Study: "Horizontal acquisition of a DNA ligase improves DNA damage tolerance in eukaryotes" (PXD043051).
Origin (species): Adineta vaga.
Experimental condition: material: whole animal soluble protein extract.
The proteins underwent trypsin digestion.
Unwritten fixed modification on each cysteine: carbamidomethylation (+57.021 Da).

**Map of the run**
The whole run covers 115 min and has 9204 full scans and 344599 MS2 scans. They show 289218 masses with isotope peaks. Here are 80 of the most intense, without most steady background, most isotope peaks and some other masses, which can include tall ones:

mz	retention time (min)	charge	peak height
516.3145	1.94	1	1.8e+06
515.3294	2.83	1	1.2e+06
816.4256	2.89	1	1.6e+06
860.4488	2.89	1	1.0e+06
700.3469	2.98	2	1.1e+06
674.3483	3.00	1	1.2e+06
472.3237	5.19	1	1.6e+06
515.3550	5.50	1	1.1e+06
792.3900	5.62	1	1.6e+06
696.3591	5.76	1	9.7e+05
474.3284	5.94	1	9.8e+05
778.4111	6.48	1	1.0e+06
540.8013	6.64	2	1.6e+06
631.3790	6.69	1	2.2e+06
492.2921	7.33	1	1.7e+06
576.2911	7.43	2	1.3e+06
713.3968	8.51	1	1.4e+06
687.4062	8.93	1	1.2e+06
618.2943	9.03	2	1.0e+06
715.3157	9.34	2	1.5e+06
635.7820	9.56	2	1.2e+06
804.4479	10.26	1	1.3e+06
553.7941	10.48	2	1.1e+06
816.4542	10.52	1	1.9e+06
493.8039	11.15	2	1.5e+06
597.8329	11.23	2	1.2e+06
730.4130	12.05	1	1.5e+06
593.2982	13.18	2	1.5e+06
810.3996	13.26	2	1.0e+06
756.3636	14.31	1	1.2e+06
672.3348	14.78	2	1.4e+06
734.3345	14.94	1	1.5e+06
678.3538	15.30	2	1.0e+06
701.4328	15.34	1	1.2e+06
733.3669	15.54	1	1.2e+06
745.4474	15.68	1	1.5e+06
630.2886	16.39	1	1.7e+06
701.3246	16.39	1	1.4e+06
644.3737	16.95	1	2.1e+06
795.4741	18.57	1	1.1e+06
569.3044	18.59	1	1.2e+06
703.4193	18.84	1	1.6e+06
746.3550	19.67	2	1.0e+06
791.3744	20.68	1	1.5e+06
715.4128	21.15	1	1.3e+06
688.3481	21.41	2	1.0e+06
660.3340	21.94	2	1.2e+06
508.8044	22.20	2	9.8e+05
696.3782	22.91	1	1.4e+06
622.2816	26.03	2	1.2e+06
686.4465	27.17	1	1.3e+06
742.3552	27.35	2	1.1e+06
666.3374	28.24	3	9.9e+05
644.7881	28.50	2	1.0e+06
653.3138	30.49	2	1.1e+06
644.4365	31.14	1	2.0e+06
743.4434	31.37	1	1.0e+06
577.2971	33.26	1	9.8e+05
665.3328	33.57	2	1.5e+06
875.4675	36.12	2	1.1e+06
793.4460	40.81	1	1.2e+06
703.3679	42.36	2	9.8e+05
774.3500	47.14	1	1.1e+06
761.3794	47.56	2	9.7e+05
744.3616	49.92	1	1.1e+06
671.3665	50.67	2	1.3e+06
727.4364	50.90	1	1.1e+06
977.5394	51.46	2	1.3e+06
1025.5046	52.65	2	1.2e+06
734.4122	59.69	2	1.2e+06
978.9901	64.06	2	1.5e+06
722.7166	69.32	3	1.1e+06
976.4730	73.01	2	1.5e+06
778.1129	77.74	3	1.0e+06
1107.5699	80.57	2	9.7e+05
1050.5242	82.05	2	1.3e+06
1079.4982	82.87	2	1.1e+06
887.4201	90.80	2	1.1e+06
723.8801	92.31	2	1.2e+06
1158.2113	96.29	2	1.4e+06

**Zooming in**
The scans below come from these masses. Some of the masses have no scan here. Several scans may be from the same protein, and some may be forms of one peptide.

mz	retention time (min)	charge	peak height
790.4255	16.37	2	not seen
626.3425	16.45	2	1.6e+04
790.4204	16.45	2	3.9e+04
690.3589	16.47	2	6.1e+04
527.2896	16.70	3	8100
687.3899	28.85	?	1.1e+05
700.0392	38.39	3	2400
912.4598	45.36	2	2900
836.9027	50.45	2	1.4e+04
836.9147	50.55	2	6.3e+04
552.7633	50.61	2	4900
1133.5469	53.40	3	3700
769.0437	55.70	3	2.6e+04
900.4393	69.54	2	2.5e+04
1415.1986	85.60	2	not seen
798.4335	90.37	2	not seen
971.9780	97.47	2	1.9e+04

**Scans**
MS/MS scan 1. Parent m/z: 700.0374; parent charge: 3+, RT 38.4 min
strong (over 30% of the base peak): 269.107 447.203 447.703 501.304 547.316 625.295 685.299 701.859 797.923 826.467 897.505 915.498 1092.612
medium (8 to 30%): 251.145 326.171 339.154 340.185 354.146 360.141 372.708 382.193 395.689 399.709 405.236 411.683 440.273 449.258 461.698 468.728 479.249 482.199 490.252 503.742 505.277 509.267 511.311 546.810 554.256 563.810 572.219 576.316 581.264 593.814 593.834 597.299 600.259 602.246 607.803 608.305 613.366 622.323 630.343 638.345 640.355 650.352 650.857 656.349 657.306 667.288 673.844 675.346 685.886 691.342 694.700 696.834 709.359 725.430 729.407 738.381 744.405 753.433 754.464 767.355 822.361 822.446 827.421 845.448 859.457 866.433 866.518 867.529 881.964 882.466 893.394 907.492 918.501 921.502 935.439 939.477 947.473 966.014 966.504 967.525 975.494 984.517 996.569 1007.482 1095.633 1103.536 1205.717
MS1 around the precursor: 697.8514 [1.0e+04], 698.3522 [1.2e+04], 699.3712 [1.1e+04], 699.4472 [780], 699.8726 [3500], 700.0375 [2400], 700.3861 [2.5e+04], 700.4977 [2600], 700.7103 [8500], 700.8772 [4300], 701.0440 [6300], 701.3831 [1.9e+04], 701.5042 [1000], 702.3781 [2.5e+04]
Peptide: unassigned

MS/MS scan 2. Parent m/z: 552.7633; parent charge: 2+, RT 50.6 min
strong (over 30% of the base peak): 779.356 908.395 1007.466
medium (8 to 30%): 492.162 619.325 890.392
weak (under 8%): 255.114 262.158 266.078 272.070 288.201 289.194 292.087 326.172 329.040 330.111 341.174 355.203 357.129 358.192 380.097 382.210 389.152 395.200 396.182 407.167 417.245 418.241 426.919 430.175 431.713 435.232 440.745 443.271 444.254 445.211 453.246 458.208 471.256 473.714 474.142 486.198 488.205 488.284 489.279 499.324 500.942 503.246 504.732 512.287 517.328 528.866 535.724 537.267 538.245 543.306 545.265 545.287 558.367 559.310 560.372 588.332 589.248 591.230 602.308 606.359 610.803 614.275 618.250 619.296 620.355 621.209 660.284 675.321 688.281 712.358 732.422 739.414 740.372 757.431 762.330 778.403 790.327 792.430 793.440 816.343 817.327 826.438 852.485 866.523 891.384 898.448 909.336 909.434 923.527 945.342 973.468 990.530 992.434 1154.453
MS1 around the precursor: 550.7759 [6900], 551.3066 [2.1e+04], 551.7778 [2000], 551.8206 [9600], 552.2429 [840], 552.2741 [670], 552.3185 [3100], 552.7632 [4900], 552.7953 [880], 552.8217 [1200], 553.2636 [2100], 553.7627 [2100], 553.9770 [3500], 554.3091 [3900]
Peptide: PVECMAELR
Probability: 99%
Explained peaks: y2+ = 288.20 | b3+ = 326.17 | int. VEC = 389.15 | y3+ = 417.25 | int. MAEL = 445.21 | a4+ = 458.21 | y4-NH3+ = 471.26 | b4+ = 486.20 | y4+ = 488.28 | int. ECMA = 492.16 | y5+ = 619.33 | a6+ = 660.28 | b6+ = 688.28 | y6-NH3+ = 762.33 | y6+ = 779.36 | b7+ = 817.33 | y7-H2O+ = 890.39 | y7-NH3+ = 891.38 | y7+ = 908.40 | y8+ = 1007.47

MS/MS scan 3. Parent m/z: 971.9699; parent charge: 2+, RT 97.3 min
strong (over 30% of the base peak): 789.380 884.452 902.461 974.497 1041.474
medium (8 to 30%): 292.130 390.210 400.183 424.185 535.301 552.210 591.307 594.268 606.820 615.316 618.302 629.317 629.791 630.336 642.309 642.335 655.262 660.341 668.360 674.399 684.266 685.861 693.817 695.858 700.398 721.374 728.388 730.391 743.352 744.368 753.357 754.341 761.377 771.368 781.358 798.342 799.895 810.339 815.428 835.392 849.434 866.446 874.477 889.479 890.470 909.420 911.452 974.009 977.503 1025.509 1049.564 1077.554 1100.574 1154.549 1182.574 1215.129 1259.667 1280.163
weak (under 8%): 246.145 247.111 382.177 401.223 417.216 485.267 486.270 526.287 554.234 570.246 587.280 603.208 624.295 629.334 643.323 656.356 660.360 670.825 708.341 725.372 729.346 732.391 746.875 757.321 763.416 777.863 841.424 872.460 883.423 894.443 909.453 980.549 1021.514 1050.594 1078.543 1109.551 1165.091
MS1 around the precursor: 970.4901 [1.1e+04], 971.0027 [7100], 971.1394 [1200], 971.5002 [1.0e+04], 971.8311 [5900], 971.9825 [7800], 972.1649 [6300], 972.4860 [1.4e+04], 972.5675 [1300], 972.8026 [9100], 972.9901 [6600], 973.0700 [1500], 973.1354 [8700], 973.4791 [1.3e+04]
Peptide: unidentified

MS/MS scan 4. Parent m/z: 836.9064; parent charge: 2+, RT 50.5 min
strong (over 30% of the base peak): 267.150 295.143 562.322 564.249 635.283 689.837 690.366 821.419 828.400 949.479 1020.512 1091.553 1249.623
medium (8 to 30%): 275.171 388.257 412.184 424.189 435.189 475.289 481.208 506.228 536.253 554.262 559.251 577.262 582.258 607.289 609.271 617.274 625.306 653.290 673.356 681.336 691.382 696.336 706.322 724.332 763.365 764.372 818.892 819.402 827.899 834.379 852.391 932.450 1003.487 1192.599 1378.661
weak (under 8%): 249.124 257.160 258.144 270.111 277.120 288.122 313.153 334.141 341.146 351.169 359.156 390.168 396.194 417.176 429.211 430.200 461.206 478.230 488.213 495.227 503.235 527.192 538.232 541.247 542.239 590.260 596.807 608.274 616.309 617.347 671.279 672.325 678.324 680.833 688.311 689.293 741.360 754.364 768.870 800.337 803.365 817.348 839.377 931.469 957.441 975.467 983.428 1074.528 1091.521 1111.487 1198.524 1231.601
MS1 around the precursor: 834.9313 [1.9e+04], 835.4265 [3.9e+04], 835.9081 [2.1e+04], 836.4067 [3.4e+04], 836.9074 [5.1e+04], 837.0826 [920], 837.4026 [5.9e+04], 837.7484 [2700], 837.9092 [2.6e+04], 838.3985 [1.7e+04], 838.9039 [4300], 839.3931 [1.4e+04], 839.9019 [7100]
Peptide: FFEGTAAQMQSSLQK
Probability: 99%
Explained peaks: int. FE-CO = 249.12 | y2-H2O+ = 257.16 | y2-NH3+ = 258.14 | a2+ = 267.15 | int. EGT-H2O = 270.11 | y2+ = 275.17 | int. FE = 277.12 | int. EGT = 288.12 | b2+ = 295.14 | int. FEG = 334.14 | int. EGTA = 359.16 | y3+ = 388.26 | a3+ = 396.19 | b3+ = 424.19 | int. FEGT = 435.19 | y4+ = 475.29 | b4+ = 481.21 | a5+ = 554.26 | y5+ = 562.32 | b5-H2O+ = 564.25 | b5+ = 582.26 | y11++ = 596.81 | y12-H2O++ = 616.31 | y12++ = 625.31 | b6-H2O+ = 635.28 | b6+ = 653.29 | y6-NH3+ = 673.36 | y13-H2O++ = 680.83 | y13++ = 689.84 | a7+ = 696.34 | b7-H2O+ = 706.32 | b7+ = 724.33 | y14-H2O++ = 754.36 | y14++ = 763.37 | y7+ = 821.42 | precursor-H2O++ = 827.90 | precursor-NH3++ = 828.40 | b8-H2O+ = 834.38 | b8+ = 852.39 | y8-H2O+ = 931.47 | y8-NH3+ = 932.45 | y8+ = 949.48 | b9+ = 983.43 | y9-NH3+ = 1003.49 | y9+ = 1020.51 | y10-NH3+ = 1074.53 | y10+ = 1091.55 | b10+ = 1111.49 | y11+ = 1192.60 | b11+ = 1198.52 | y12-H2O+ = 1231.60 | y12+ = 1249.62 | y13+ = 1378.66

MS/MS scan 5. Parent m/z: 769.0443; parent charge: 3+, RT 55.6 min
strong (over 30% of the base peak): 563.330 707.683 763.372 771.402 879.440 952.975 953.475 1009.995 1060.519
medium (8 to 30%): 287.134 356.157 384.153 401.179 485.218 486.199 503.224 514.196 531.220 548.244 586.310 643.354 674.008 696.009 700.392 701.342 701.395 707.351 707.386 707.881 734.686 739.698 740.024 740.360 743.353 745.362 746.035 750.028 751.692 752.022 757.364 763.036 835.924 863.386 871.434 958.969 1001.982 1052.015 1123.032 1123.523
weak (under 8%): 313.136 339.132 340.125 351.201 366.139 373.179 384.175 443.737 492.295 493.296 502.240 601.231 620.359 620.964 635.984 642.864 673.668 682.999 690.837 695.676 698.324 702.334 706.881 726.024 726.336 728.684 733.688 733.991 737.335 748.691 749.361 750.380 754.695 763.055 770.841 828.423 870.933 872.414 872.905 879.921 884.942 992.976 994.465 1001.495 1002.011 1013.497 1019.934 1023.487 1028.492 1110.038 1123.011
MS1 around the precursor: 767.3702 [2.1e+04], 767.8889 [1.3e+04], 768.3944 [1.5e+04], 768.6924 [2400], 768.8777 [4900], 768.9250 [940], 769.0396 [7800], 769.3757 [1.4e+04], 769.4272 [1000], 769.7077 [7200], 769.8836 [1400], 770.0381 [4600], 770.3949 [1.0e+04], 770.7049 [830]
Peptide: ANTNFSEEQIREWHAGFLR
Probability: 75%
Other candidates: none of these (prob. 25%)
Explained peaks: b3+ = 287.13 | b4-NH3+ = 384.15 | b4+ = 401.18 | y7++ = 443.74 | y4+ = 492.30 | b5-NH3+ = 531.22 | b5+ = 548.24 | y5+ = 563.33 | y9++ = 586.31 | y16+++ = 673.67 | y16+++ isotope = 674.01 | y6+ = 700.39 | y11++ = 706.88 | y17+++ = 707.35 | y11++ isotope = 707.39 | y18+++ = 745.36 | precursor-H2O+++ = 763.04 | precursor-NH3+++ = 763.37 | y12++ = 771.40 | y13++ = 835.92 | b14-NH3++ = 863.39 | y14-NH3++ = 870.93 | y14-NH3++ isotope = 871.43 | y14++ = 879.44 | y15++ = 952.98 | y15++ isotope = 953.48 | y16++ = 1010.00 | y17-NH3++ = 1052.02 | y17++ = 1060.52

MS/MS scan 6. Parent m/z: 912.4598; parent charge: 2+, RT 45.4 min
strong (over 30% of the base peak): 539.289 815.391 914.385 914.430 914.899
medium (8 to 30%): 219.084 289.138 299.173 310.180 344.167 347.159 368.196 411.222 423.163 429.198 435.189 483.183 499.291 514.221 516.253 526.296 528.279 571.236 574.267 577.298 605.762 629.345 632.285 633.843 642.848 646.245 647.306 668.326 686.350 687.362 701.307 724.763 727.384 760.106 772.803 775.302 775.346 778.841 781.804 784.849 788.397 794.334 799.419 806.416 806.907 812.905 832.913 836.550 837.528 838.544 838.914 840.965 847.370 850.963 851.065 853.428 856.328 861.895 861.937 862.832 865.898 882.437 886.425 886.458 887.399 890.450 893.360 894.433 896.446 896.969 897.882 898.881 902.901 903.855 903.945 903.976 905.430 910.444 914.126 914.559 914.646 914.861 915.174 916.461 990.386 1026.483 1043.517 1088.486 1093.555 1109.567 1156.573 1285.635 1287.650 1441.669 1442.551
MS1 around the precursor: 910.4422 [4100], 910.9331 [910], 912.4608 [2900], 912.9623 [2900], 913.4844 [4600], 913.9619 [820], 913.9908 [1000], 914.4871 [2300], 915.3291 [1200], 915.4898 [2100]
Peptide: TREEGLEVELEQTYK
Probability: 75%
Other candidates: none of these (prob. 25%)
Explained peaks: y2+ = 310.18 | y3+ = 411.22 | y4+ = 539.29 | y5+ = 668.33 | b6+ = 686.35 | b7+ = 815.39 | y14-NH3++ = 853.43 | y14++ = 861.94 | b8-H2O+ = 896.45 | precursor-NH3++ = 903.95 | y7+ = 910.44 | b9-NH3+ = 1026.48 | b9+ = 1043.52 | b10+ = 1156.57 | b11+ = 1285.64

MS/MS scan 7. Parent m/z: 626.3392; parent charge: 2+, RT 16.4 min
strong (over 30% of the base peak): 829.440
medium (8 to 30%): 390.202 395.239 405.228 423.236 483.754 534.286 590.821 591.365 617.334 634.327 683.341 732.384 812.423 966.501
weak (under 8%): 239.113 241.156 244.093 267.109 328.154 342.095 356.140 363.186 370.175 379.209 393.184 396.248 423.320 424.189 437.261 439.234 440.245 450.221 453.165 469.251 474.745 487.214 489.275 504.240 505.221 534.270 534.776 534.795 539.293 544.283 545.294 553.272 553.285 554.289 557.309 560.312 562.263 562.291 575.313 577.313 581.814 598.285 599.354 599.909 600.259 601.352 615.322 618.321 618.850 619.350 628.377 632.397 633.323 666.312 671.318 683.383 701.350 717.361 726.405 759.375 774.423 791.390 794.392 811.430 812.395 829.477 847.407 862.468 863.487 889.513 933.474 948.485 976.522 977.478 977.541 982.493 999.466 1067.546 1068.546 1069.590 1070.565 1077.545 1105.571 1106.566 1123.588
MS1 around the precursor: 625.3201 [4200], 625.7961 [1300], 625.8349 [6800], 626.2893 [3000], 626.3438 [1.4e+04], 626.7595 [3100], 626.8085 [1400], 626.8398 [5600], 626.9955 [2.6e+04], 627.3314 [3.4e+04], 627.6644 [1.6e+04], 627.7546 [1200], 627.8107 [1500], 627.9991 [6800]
Peptide: ALTHPVKDNEK
Probability: 99%
Explained peaks: int. TH = 239.11 | int. NE = 244.09 | y3+ = 390.20 | a4+ = 395.24 | b4-H2O+ = 405.23 | b4+ = 423.24 | y8-H2O++ = 474.75 | y8++ = 483.75 | y4-H2O+ = 487.21 | y4+ = 505.22 | y9++ = 534.27 | y9++ isotope = 534.78 | b10-H2O++ = 544.28 | b10++ = 553.29 | int. PVKDN = 554.29 | y10-H2O++ = 581.81 | y10++ = 590.82 | a6+ = 591.37 | b6-H2O+ = 601.35 | y5-H2O+ = 615.32 | precursor-H2O++ = 617.33 | b6+ = 619.35 | y5+ = 633.32 | y6+ = 732.38 | y7-H2O+ = 811.43 | y7-NH3+ = 812.42 | y7+ = 829.44 | b8+ = 862.47 | y8-H2O+ = 948.49 | y8+ = 966.50 | b9+ = 976.52 | y9+ = 1067.55 | y9+ isotope = 1068.55 | b10+ = 1105.57 | b10+ isotope = 1106.57

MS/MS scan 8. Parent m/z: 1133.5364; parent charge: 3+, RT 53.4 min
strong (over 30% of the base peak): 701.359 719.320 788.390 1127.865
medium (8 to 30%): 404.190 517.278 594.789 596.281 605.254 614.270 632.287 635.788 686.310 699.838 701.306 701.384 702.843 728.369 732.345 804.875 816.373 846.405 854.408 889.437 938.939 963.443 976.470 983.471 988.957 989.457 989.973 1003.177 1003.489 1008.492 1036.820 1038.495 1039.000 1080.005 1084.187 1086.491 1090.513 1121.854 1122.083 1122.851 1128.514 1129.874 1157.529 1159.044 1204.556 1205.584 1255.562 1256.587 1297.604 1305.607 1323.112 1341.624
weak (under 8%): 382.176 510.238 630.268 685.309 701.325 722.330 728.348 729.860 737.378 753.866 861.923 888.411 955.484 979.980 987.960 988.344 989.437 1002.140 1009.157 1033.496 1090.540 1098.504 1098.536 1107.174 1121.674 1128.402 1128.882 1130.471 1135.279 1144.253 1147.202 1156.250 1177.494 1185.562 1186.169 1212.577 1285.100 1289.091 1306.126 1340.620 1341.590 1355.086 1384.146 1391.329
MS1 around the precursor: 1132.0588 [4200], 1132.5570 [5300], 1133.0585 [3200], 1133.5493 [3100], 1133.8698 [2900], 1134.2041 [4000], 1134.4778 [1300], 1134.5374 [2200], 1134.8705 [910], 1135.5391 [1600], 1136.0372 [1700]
Peptide: no reliable match

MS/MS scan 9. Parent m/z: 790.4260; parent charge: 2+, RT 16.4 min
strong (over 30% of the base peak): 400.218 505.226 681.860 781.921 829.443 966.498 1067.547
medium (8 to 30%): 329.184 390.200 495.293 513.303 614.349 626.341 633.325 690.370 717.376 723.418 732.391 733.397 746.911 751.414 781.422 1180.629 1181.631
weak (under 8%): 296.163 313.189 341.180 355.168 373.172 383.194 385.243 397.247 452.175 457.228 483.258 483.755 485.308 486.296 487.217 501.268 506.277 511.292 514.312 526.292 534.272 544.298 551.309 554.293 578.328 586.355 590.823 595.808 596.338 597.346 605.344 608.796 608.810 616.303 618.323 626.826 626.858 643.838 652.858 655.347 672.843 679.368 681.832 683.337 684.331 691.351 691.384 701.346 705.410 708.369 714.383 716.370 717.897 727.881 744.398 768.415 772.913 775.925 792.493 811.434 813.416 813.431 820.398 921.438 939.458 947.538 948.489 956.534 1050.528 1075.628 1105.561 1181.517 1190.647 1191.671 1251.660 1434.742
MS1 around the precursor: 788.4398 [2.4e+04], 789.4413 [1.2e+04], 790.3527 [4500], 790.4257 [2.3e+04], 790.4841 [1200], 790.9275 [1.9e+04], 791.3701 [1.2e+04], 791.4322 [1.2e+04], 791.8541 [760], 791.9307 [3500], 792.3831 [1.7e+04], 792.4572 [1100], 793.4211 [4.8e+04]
Compared with scan 7, the neutral mass is about 328.17 Da heavier. The two peak together, so the shorter may have broken off the longer in the ion source. Recurring here: scan 7's y5+, y6+, y7+, y8+, y8++, y9+, y9++ and y10++. Shifted by that mass, divided by the ion's charge: that scan's b4+ to 751.41 (b7+ here), b6+ to 947.54 (b9+ here), b8+ to 1190.65 (b11+ here), b10++ to 717.38 (b13++ here).
Peptide: SLQALTHPVKDNEK
Probability: 99%
Explained peaks: int. LQA = 313.19 | b3+ = 329.18 | y3-NH3+ = 373.17 | b4-NH3+ = 383.19 | y3+ = 390.20 | b4+ = 400.22 | y8++ = 483.76 | a5+ = 485.31 | y4-H2O+ = 487.22 | b5-H2O+ = 495.29 | y4+ = 505.23 | b5+ = 513.30 | y9++ = 534.27 | int. PVKDN = 554.29 | a6+ = 586.36 | y10++ = 590.82 | b6-H2O+ = 596.34 | b6+ = 614.35 | y5-NH3+ = 616.30 | y11++ = 626.34 | y5+ = 633.33 | b12-H2O++ = 643.84 | b12++ = 652.86 | y12-NH3++ = 681.86 | int. PVKDNE = 683.34 | y12++ = 690.37 | b13-H2O++ = 708.37 | y6-H2O+ = 714.38 | b13++ = 717.38 | a7+ = 723.42 | y6+ = 732.39 | b7-H2O+ = 733.40 | y13++ = 746.91 | b7+ = 751.41 | precursor-H2O++ = 781.42 | precursor-NH3++ = 781.92 | y7-H2O+ = 811.43 | y7+ = 829.44 | b9+ = 947.54 | y8-H2O+ = 948.49 | y8+ = 966.50 | y9-NH3+ = 1050.53 | y9+ = 1067.55 | b10+ = 1075.63 | y10+ = 1180.63 | b11+ = 1190.65 | y11+ = 1251.66

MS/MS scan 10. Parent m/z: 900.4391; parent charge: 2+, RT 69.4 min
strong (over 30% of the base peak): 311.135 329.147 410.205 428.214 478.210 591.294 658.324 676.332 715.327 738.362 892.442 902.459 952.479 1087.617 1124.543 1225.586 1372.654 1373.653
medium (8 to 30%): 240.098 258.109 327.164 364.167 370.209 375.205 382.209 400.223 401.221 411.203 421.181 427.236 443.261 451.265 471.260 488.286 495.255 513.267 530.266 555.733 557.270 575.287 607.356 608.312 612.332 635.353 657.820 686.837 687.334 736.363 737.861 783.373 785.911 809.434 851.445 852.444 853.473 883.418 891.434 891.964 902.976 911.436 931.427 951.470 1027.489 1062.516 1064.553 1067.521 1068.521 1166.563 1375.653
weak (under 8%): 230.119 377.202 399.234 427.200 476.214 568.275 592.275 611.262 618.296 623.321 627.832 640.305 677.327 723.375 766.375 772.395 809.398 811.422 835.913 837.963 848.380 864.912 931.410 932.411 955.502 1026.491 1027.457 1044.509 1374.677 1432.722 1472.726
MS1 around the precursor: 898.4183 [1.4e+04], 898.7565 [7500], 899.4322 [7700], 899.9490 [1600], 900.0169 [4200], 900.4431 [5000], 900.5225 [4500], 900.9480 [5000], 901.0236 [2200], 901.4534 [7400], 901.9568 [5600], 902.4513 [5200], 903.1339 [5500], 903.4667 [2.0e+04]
Peptide: EQAVFTGDTLFIGGCGK
Probability: 99%
Explained peaks: b2-H2O+ = 240.10 | b2+ = 258.11 | b3-H2O+ = 311.14 | b3+ = 329.15 | y3+ = 364.17 | int. FIGG = 375.21 | b4-H2O+ = 410.21 | y4+ = 421.18 | b4+ = 428.21 | y5+ = 478.21 | b5-H2O+ = 557.27 | b5+ = 575.29 | y6+ = 591.29 | b6-H2O+ = 658.32 | b6+ = 676.33 | y13++ = 686.84 | y13++ isotope = 687.33 | y14++ = 736.36 | y7+ = 738.36 | y16++ = 835.91 | b8+ = 848.38 | y8+ = 851.45 | precursor-H2O++ = 891.43 | b9-H2O+ = 931.41 | b9-NH3+ = 932.41 | b10-H2O+ = 1044.51 | b10+ = 1062.52 | y10+ = 1067.52 | y11+ = 1124.54 | y12+ = 1225.59 | y13+ = 1372.65 | y13+ isotope = 1373.65

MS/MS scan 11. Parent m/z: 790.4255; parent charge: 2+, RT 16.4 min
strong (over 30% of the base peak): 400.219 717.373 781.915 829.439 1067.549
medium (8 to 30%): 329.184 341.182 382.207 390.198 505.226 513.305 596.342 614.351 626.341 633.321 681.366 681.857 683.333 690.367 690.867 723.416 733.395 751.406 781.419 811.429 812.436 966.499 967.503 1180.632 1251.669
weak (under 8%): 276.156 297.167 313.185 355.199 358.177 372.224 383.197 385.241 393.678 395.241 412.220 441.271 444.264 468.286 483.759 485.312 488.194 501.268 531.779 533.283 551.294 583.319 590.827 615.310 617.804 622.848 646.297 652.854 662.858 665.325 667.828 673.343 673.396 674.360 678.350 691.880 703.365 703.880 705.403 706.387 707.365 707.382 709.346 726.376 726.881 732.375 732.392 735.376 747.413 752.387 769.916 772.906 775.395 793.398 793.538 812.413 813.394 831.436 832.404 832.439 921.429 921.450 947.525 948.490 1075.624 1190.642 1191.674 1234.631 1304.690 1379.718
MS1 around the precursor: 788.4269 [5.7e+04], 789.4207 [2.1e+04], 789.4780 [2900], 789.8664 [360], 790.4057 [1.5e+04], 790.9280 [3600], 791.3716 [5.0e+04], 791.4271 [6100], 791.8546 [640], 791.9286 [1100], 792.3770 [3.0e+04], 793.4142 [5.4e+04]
The same precursor as scan 9 and at about the same time. The peaks in common include that scan's y8+, y8++, y9+, y10+, y10++, y11+, y11++ and y12++.
Peptide: SLQALTHPVKDNEK
Probability: 99%
Explained peaks: y2+ = 276.16 | int. LQA = 313.19 | b3+ = 329.18 | a4+ = 372.22 | b4-H2O+ = 382.21 | b4-NH3+ = 383.20 | y3+ = 390.20 | b4+ = 400.22 | y8++ = 483.76 | a5+ = 485.31 | y4-NH3+ = 488.19 | y4+ = 505.23 | b5+ = 513.31 | y10++ = 590.83 | b6-H2O+ = 596.34 | b6+ = 614.35 | y5-H2O+ = 615.31 | y11++ = 626.34 | y5+ = 633.32 | b12++ = 652.85 | y12-H2O++ = 681.37 | y12-NH3++ = 681.86 | int. PVKDNE = 683.33 | y12++ = 690.37 | y12++ isotope = 690.87 | b13++ = 717.37 | a7+ = 723.42 | y6+ = 732.39 | b7-H2O+ = 733.40 | b7+ = 751.41 | precursor-H2O++ = 781.42 | precursor-NH3++ = 781.92 | y7-H2O+ = 811.43 | y7-NH3+ = 812.41 | y7+ = 829.44 | b8-NH3+ = 831.44 | b9+ = 947.53 | y8-H2O+ = 948.49 | y8+ = 966.50 | y9+ = 1067.55 | b10+ = 1075.62 | y10+ = 1180.63 | b11+ = 1190.64 | y11-NH3+ = 1234.63 | y11+ = 1251.67 | b12+ = 1304.69 | y12+ = 1379.72

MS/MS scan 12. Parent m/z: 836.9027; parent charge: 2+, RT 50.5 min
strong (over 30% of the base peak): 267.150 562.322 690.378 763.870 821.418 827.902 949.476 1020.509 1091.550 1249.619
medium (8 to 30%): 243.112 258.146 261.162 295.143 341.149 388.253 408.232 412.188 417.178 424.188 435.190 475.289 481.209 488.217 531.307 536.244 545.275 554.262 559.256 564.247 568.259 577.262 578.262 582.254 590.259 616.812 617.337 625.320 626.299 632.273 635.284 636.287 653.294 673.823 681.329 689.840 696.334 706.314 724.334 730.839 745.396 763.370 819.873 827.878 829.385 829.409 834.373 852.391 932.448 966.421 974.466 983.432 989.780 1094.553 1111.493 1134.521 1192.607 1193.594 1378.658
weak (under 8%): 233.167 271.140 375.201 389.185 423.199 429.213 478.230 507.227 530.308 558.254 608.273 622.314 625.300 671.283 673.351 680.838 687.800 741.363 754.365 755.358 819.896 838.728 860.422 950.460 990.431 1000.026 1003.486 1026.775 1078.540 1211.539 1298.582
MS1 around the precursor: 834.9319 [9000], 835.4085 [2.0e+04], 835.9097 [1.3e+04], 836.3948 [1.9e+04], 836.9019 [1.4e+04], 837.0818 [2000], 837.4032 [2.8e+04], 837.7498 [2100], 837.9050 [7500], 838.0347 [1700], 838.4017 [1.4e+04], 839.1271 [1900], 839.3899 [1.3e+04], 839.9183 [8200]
The same precursor as scan 4 and at about the same time. Recurring here: that scan's y9+, y10+, y11+, y12+, y12++, y13+, y13++ and y14++.
Peptide: FFEGTAAQMQSSLQK
Probability: 99%
Explained peaks: y2-NH3+ = 258.15 | a2+ = 267.15 | int. AAQ = 271.14 | b2+ = 295.14 | y3+ = 388.25 | b3+ = 424.19 | int. FEGT = 435.19 | y4+ = 475.29 | b4+ = 481.21 | a5+ = 554.26 | y5+ = 562.32 | b5-H2O+ = 564.25 | b5+ = 582.25 | y12-NH3++ = 616.81 | a6+ = 625.30 | y12++ = 625.32 | b6-H2O+ = 635.28 | b6+ = 653.29 | y6-NH3+ = 673.35 | y13-H2O++ = 680.84 | y13-NH3++ = 681.33 | y13++ = 689.84 | y6+ = 690.38 | a7+ = 696.33 | b7-H2O+ = 706.31 | b7+ = 724.33 | y14-H2O++ = 754.37 | y14++ = 763.37 | y7+ = 821.42 | precursor-H2O++ = 827.90 | b8-H2O+ = 834.37 | b8+ = 852.39 | y8-NH3+ = 932.45 | y8+ = 949.48 | b9-NH3+ = 966.42 | b9+ = 983.43 | y9-NH3+ = 1003.49 | y9+ = 1020.51 | y10+ = 1091.55 | b10+ = 1111.49 | y11+ = 1192.61 | y12+ = 1249.62 | y13+ = 1378.66

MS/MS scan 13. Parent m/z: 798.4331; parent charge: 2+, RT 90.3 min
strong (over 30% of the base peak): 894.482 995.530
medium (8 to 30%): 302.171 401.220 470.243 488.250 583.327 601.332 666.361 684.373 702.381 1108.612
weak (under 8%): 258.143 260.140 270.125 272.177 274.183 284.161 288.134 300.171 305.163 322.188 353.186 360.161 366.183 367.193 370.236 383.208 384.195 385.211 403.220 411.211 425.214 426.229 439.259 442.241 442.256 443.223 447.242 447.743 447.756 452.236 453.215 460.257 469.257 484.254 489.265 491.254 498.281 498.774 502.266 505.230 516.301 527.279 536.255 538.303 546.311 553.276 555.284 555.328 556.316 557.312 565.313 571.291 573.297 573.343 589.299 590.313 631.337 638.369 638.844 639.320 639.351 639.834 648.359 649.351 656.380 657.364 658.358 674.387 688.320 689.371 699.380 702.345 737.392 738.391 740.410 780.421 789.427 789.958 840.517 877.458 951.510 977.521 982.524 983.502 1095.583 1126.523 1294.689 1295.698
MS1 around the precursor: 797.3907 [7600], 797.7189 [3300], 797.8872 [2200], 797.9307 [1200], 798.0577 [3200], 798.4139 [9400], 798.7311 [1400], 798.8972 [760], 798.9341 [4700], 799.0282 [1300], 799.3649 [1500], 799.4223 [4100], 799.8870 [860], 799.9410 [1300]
Peptide: REFLKYGTLDTPR
Probability: 80%
Other candidates: none of these (prob. 20%)
Explained peaks: y2+ = 272.18 | b7++ = 447.74 | y8-NH3++ = 453.22 | y4-H2O+ = 470.24 | y4+ = 488.25 | b8-H2O++ = 489.27 | b4+ = 546.31 | y5-H2O+ = 583.33 | y5+ = 601.33 | b5-H2O+ = 656.38 | b5-NH3+ = 657.36 | b5+ = 674.39 | y6-H2O+ = 684.37 | y6+ = 702.38 | precursor-H2O++ = 789.43 | b7-NH3+ = 877.46 | b7+ = 894.48 | b8-H2O+ = 977.52 | b8+ = 995.53 | b9+ = 1108.61

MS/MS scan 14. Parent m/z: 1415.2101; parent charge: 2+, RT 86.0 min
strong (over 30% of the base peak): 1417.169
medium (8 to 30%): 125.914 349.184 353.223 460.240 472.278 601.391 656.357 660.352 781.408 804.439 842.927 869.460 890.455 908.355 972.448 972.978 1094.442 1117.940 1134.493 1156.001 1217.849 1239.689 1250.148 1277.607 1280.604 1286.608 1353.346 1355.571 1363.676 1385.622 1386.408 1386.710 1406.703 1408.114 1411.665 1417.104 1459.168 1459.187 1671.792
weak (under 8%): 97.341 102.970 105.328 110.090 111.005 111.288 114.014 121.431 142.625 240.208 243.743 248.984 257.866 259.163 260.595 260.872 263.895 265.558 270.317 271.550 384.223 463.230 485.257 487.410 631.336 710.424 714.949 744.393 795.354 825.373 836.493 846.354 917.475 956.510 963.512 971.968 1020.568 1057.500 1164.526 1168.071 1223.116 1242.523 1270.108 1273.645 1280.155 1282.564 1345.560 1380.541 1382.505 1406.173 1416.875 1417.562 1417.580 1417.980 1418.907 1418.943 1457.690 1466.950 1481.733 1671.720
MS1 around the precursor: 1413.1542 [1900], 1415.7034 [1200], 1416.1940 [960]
Peptide: no reliable match

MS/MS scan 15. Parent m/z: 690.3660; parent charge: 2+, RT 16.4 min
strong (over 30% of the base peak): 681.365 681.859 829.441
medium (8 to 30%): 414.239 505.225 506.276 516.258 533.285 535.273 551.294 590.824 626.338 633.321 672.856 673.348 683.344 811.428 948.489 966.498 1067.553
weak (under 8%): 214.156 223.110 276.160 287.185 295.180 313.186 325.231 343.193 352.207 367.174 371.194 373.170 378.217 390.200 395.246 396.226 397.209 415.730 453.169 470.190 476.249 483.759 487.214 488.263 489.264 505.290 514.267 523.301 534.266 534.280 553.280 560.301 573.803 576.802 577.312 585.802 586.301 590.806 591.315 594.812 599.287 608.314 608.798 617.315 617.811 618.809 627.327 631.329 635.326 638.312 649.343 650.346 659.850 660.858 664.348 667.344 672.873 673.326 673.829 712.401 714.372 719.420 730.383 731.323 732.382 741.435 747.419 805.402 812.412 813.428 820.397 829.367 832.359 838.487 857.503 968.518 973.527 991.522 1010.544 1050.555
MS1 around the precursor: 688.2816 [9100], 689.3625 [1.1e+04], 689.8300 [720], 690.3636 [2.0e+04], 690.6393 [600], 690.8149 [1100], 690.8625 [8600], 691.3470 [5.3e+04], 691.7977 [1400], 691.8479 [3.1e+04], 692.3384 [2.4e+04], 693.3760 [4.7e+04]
Against scan 7, this peptide measures about 128.05 Da heavier. The two peak together, so the shorter may have broken off the longer in the ion source. Recurring here: that scan's y5+, y6+, y7+, y8+, y8++, y9+, y9++ and y10++. Moved by the same mass, divided by the ion's charge: scan 7's b4+ to 551.29 (b5+ here), b6+ to 747.42 (b7+ here), b10++ to 617.32 (b11++ here).
Peptide: QALTHPVKDNEK
Probability: 99%
Explained peaks: y2+ = 276.16 | b3-H2O+ = 295.18 | b3+ = 313.19 | y3-NH3+ = 373.17 | y3+ = 390.20 | b4-H2O+ = 396.23 | b4-NH3+ = 397.21 | b4+ = 414.24 | y8++ = 483.76 | y4-H2O+ = 487.21 | y4+ = 505.23 | a5+ = 523.30 | b5-H2O+ = 533.29 | b5-NH3+ = 534.27 | y9++ = 534.28 | b5+ = 551.29 | y10++ = 590.82 | b11-H2O++ = 608.31 | b11-NH3++ = 608.80 | b11++ = 617.32 | b11++ isotope = 617.81 | y11++ = 626.34 | b6-NH3+ = 631.33 | y5+ = 633.32 | precursor-H2O++ = 681.37 | precursor-NH3++ = 681.86 | y6-H2O+ = 714.37 | a7+ = 719.42 | b7-NH3+ = 730.38 | y6+ = 732.38 | b7+ = 747.42 | y7-H2O+ = 811.43 | y7-NH3+ = 812.41 | y7+ = 829.44 | b8-H2O+ = 857.50 | y8-H2O+ = 948.49 | y8+ = 966.50 | b9-NH3+ = 973.53 | y9+ = 1067.55

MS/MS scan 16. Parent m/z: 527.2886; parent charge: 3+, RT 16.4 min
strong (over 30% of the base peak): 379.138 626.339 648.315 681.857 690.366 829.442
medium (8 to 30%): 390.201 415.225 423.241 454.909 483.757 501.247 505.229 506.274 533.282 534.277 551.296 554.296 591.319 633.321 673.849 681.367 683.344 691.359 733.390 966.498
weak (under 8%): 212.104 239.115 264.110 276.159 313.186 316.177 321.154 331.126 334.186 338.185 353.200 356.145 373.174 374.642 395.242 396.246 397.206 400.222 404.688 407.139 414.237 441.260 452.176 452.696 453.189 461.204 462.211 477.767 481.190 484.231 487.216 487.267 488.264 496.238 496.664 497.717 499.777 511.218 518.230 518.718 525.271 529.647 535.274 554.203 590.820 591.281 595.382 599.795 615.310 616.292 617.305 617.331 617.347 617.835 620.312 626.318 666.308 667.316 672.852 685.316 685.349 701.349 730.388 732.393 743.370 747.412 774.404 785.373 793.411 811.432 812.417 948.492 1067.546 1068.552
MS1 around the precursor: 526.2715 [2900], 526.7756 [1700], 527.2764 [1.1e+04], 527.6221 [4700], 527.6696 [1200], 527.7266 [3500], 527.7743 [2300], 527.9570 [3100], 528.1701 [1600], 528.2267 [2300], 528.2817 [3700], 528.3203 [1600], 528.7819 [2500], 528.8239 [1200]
The same neutral mass as scan 9, at another charge and at about the same time. The peaks in common include that scan's y7+, y8+, y8++, y9+, y9++, y10++, y11++ and y12++.
Peptide: SLQALTHPVKDNEK
Probability: 99%
Explained peaks: int. TH = 239.12 | y2+ = 276.16 | int. LQA = 313.19 | int. HPV = 334.19 | y3-NH3+ = 373.17 | y3+ = 390.20 | b4+ = 400.22 | int. QALT = 414.24 | y7++ = 415.23 | y8++ = 483.76 | y4-H2O+ = 487.22 | y4+ = 505.23 | y9-H2O++ = 525.27 | y9++ = 534.28 | int. PVKDN = 554.30 | y10++ = 590.82 | y5-H2O+ = 615.31 | y5-NH3+ = 616.29 | y11-H2O++ = 617.33 | y11-NH3++ = 617.84 | y11++ = 626.34 | y5+ = 633.32 | y12-H2O++ = 681.37 | y12-NH3++ = 681.86 | y12++ = 690.37 | y6+ = 732.39 | b7-H2O+ = 733.39 | y7-H2O+ = 811.43 | y7-NH3+ = 812.42 | y7+ = 829.44 | y8-H2O+ = 948.49 | y8+ = 966.50 | y9+ = 1067.55 | y9+ isotope = 1068.55

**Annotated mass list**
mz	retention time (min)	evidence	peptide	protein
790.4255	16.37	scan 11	SLQALTHPVKDNEK	hydroxyacylglutathione hydrolase (A0A813N459)
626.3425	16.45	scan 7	ALTHPVKDNEK	hydroxyacylglutathione hydrolase (A0A813N459)
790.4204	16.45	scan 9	SLQALTHPVKDNEK	hydroxyacylglutathione hydrolase (A0A813N459)
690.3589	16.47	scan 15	QALTHPVKDNEK	hydroxyacylglutathione hydrolase (A0A813N459)
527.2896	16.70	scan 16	SLQALTHPVKDNEK	hydroxyacylglutathione hydrolase (A0A813N459)
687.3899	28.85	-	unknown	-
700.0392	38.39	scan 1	unknown	-
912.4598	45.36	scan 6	TREEGLEVELEQTYK (uncertain)	-
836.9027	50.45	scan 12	FFEGTAAQMQSSLQK	hydroxyacylglutathione hydrolase (A0A813N459)
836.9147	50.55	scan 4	FFEGTAAQMQSSLQK	hydroxyacylglutathione hydrolase (A0A813N459)
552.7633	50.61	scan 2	PVECMAELR	hydroxyacylglutathione hydrolase (A0A813N459)
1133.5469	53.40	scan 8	unknown	-
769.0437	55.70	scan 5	ANTNFSEEQIREWHAGFLR (uncertain)	-
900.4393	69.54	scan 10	EQAVFTGDTLFIGGCGK	hydroxyacylglutathione hydrolase (A0A813N459)
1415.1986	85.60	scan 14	unknown	-
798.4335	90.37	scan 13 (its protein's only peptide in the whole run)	REFLKYGTLDTPR (uncertain)	Ionotropic glutamate receptor C-terminal domain-containing protein (A0A815QUU2), if the peptide is right (rests on one peptide)
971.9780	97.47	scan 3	unknown	-

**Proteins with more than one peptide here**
- Scans 2, 4, 7, 9, 10, 11, 12, 15 and 16: 6 peptides of hydroxyacylglutathione hydrolase (EDS130_LOCUS1037, A0A813N459, Adineta ricciae). These scans cover residues 129-142, 172-203 and 279-287 of its 293 residues.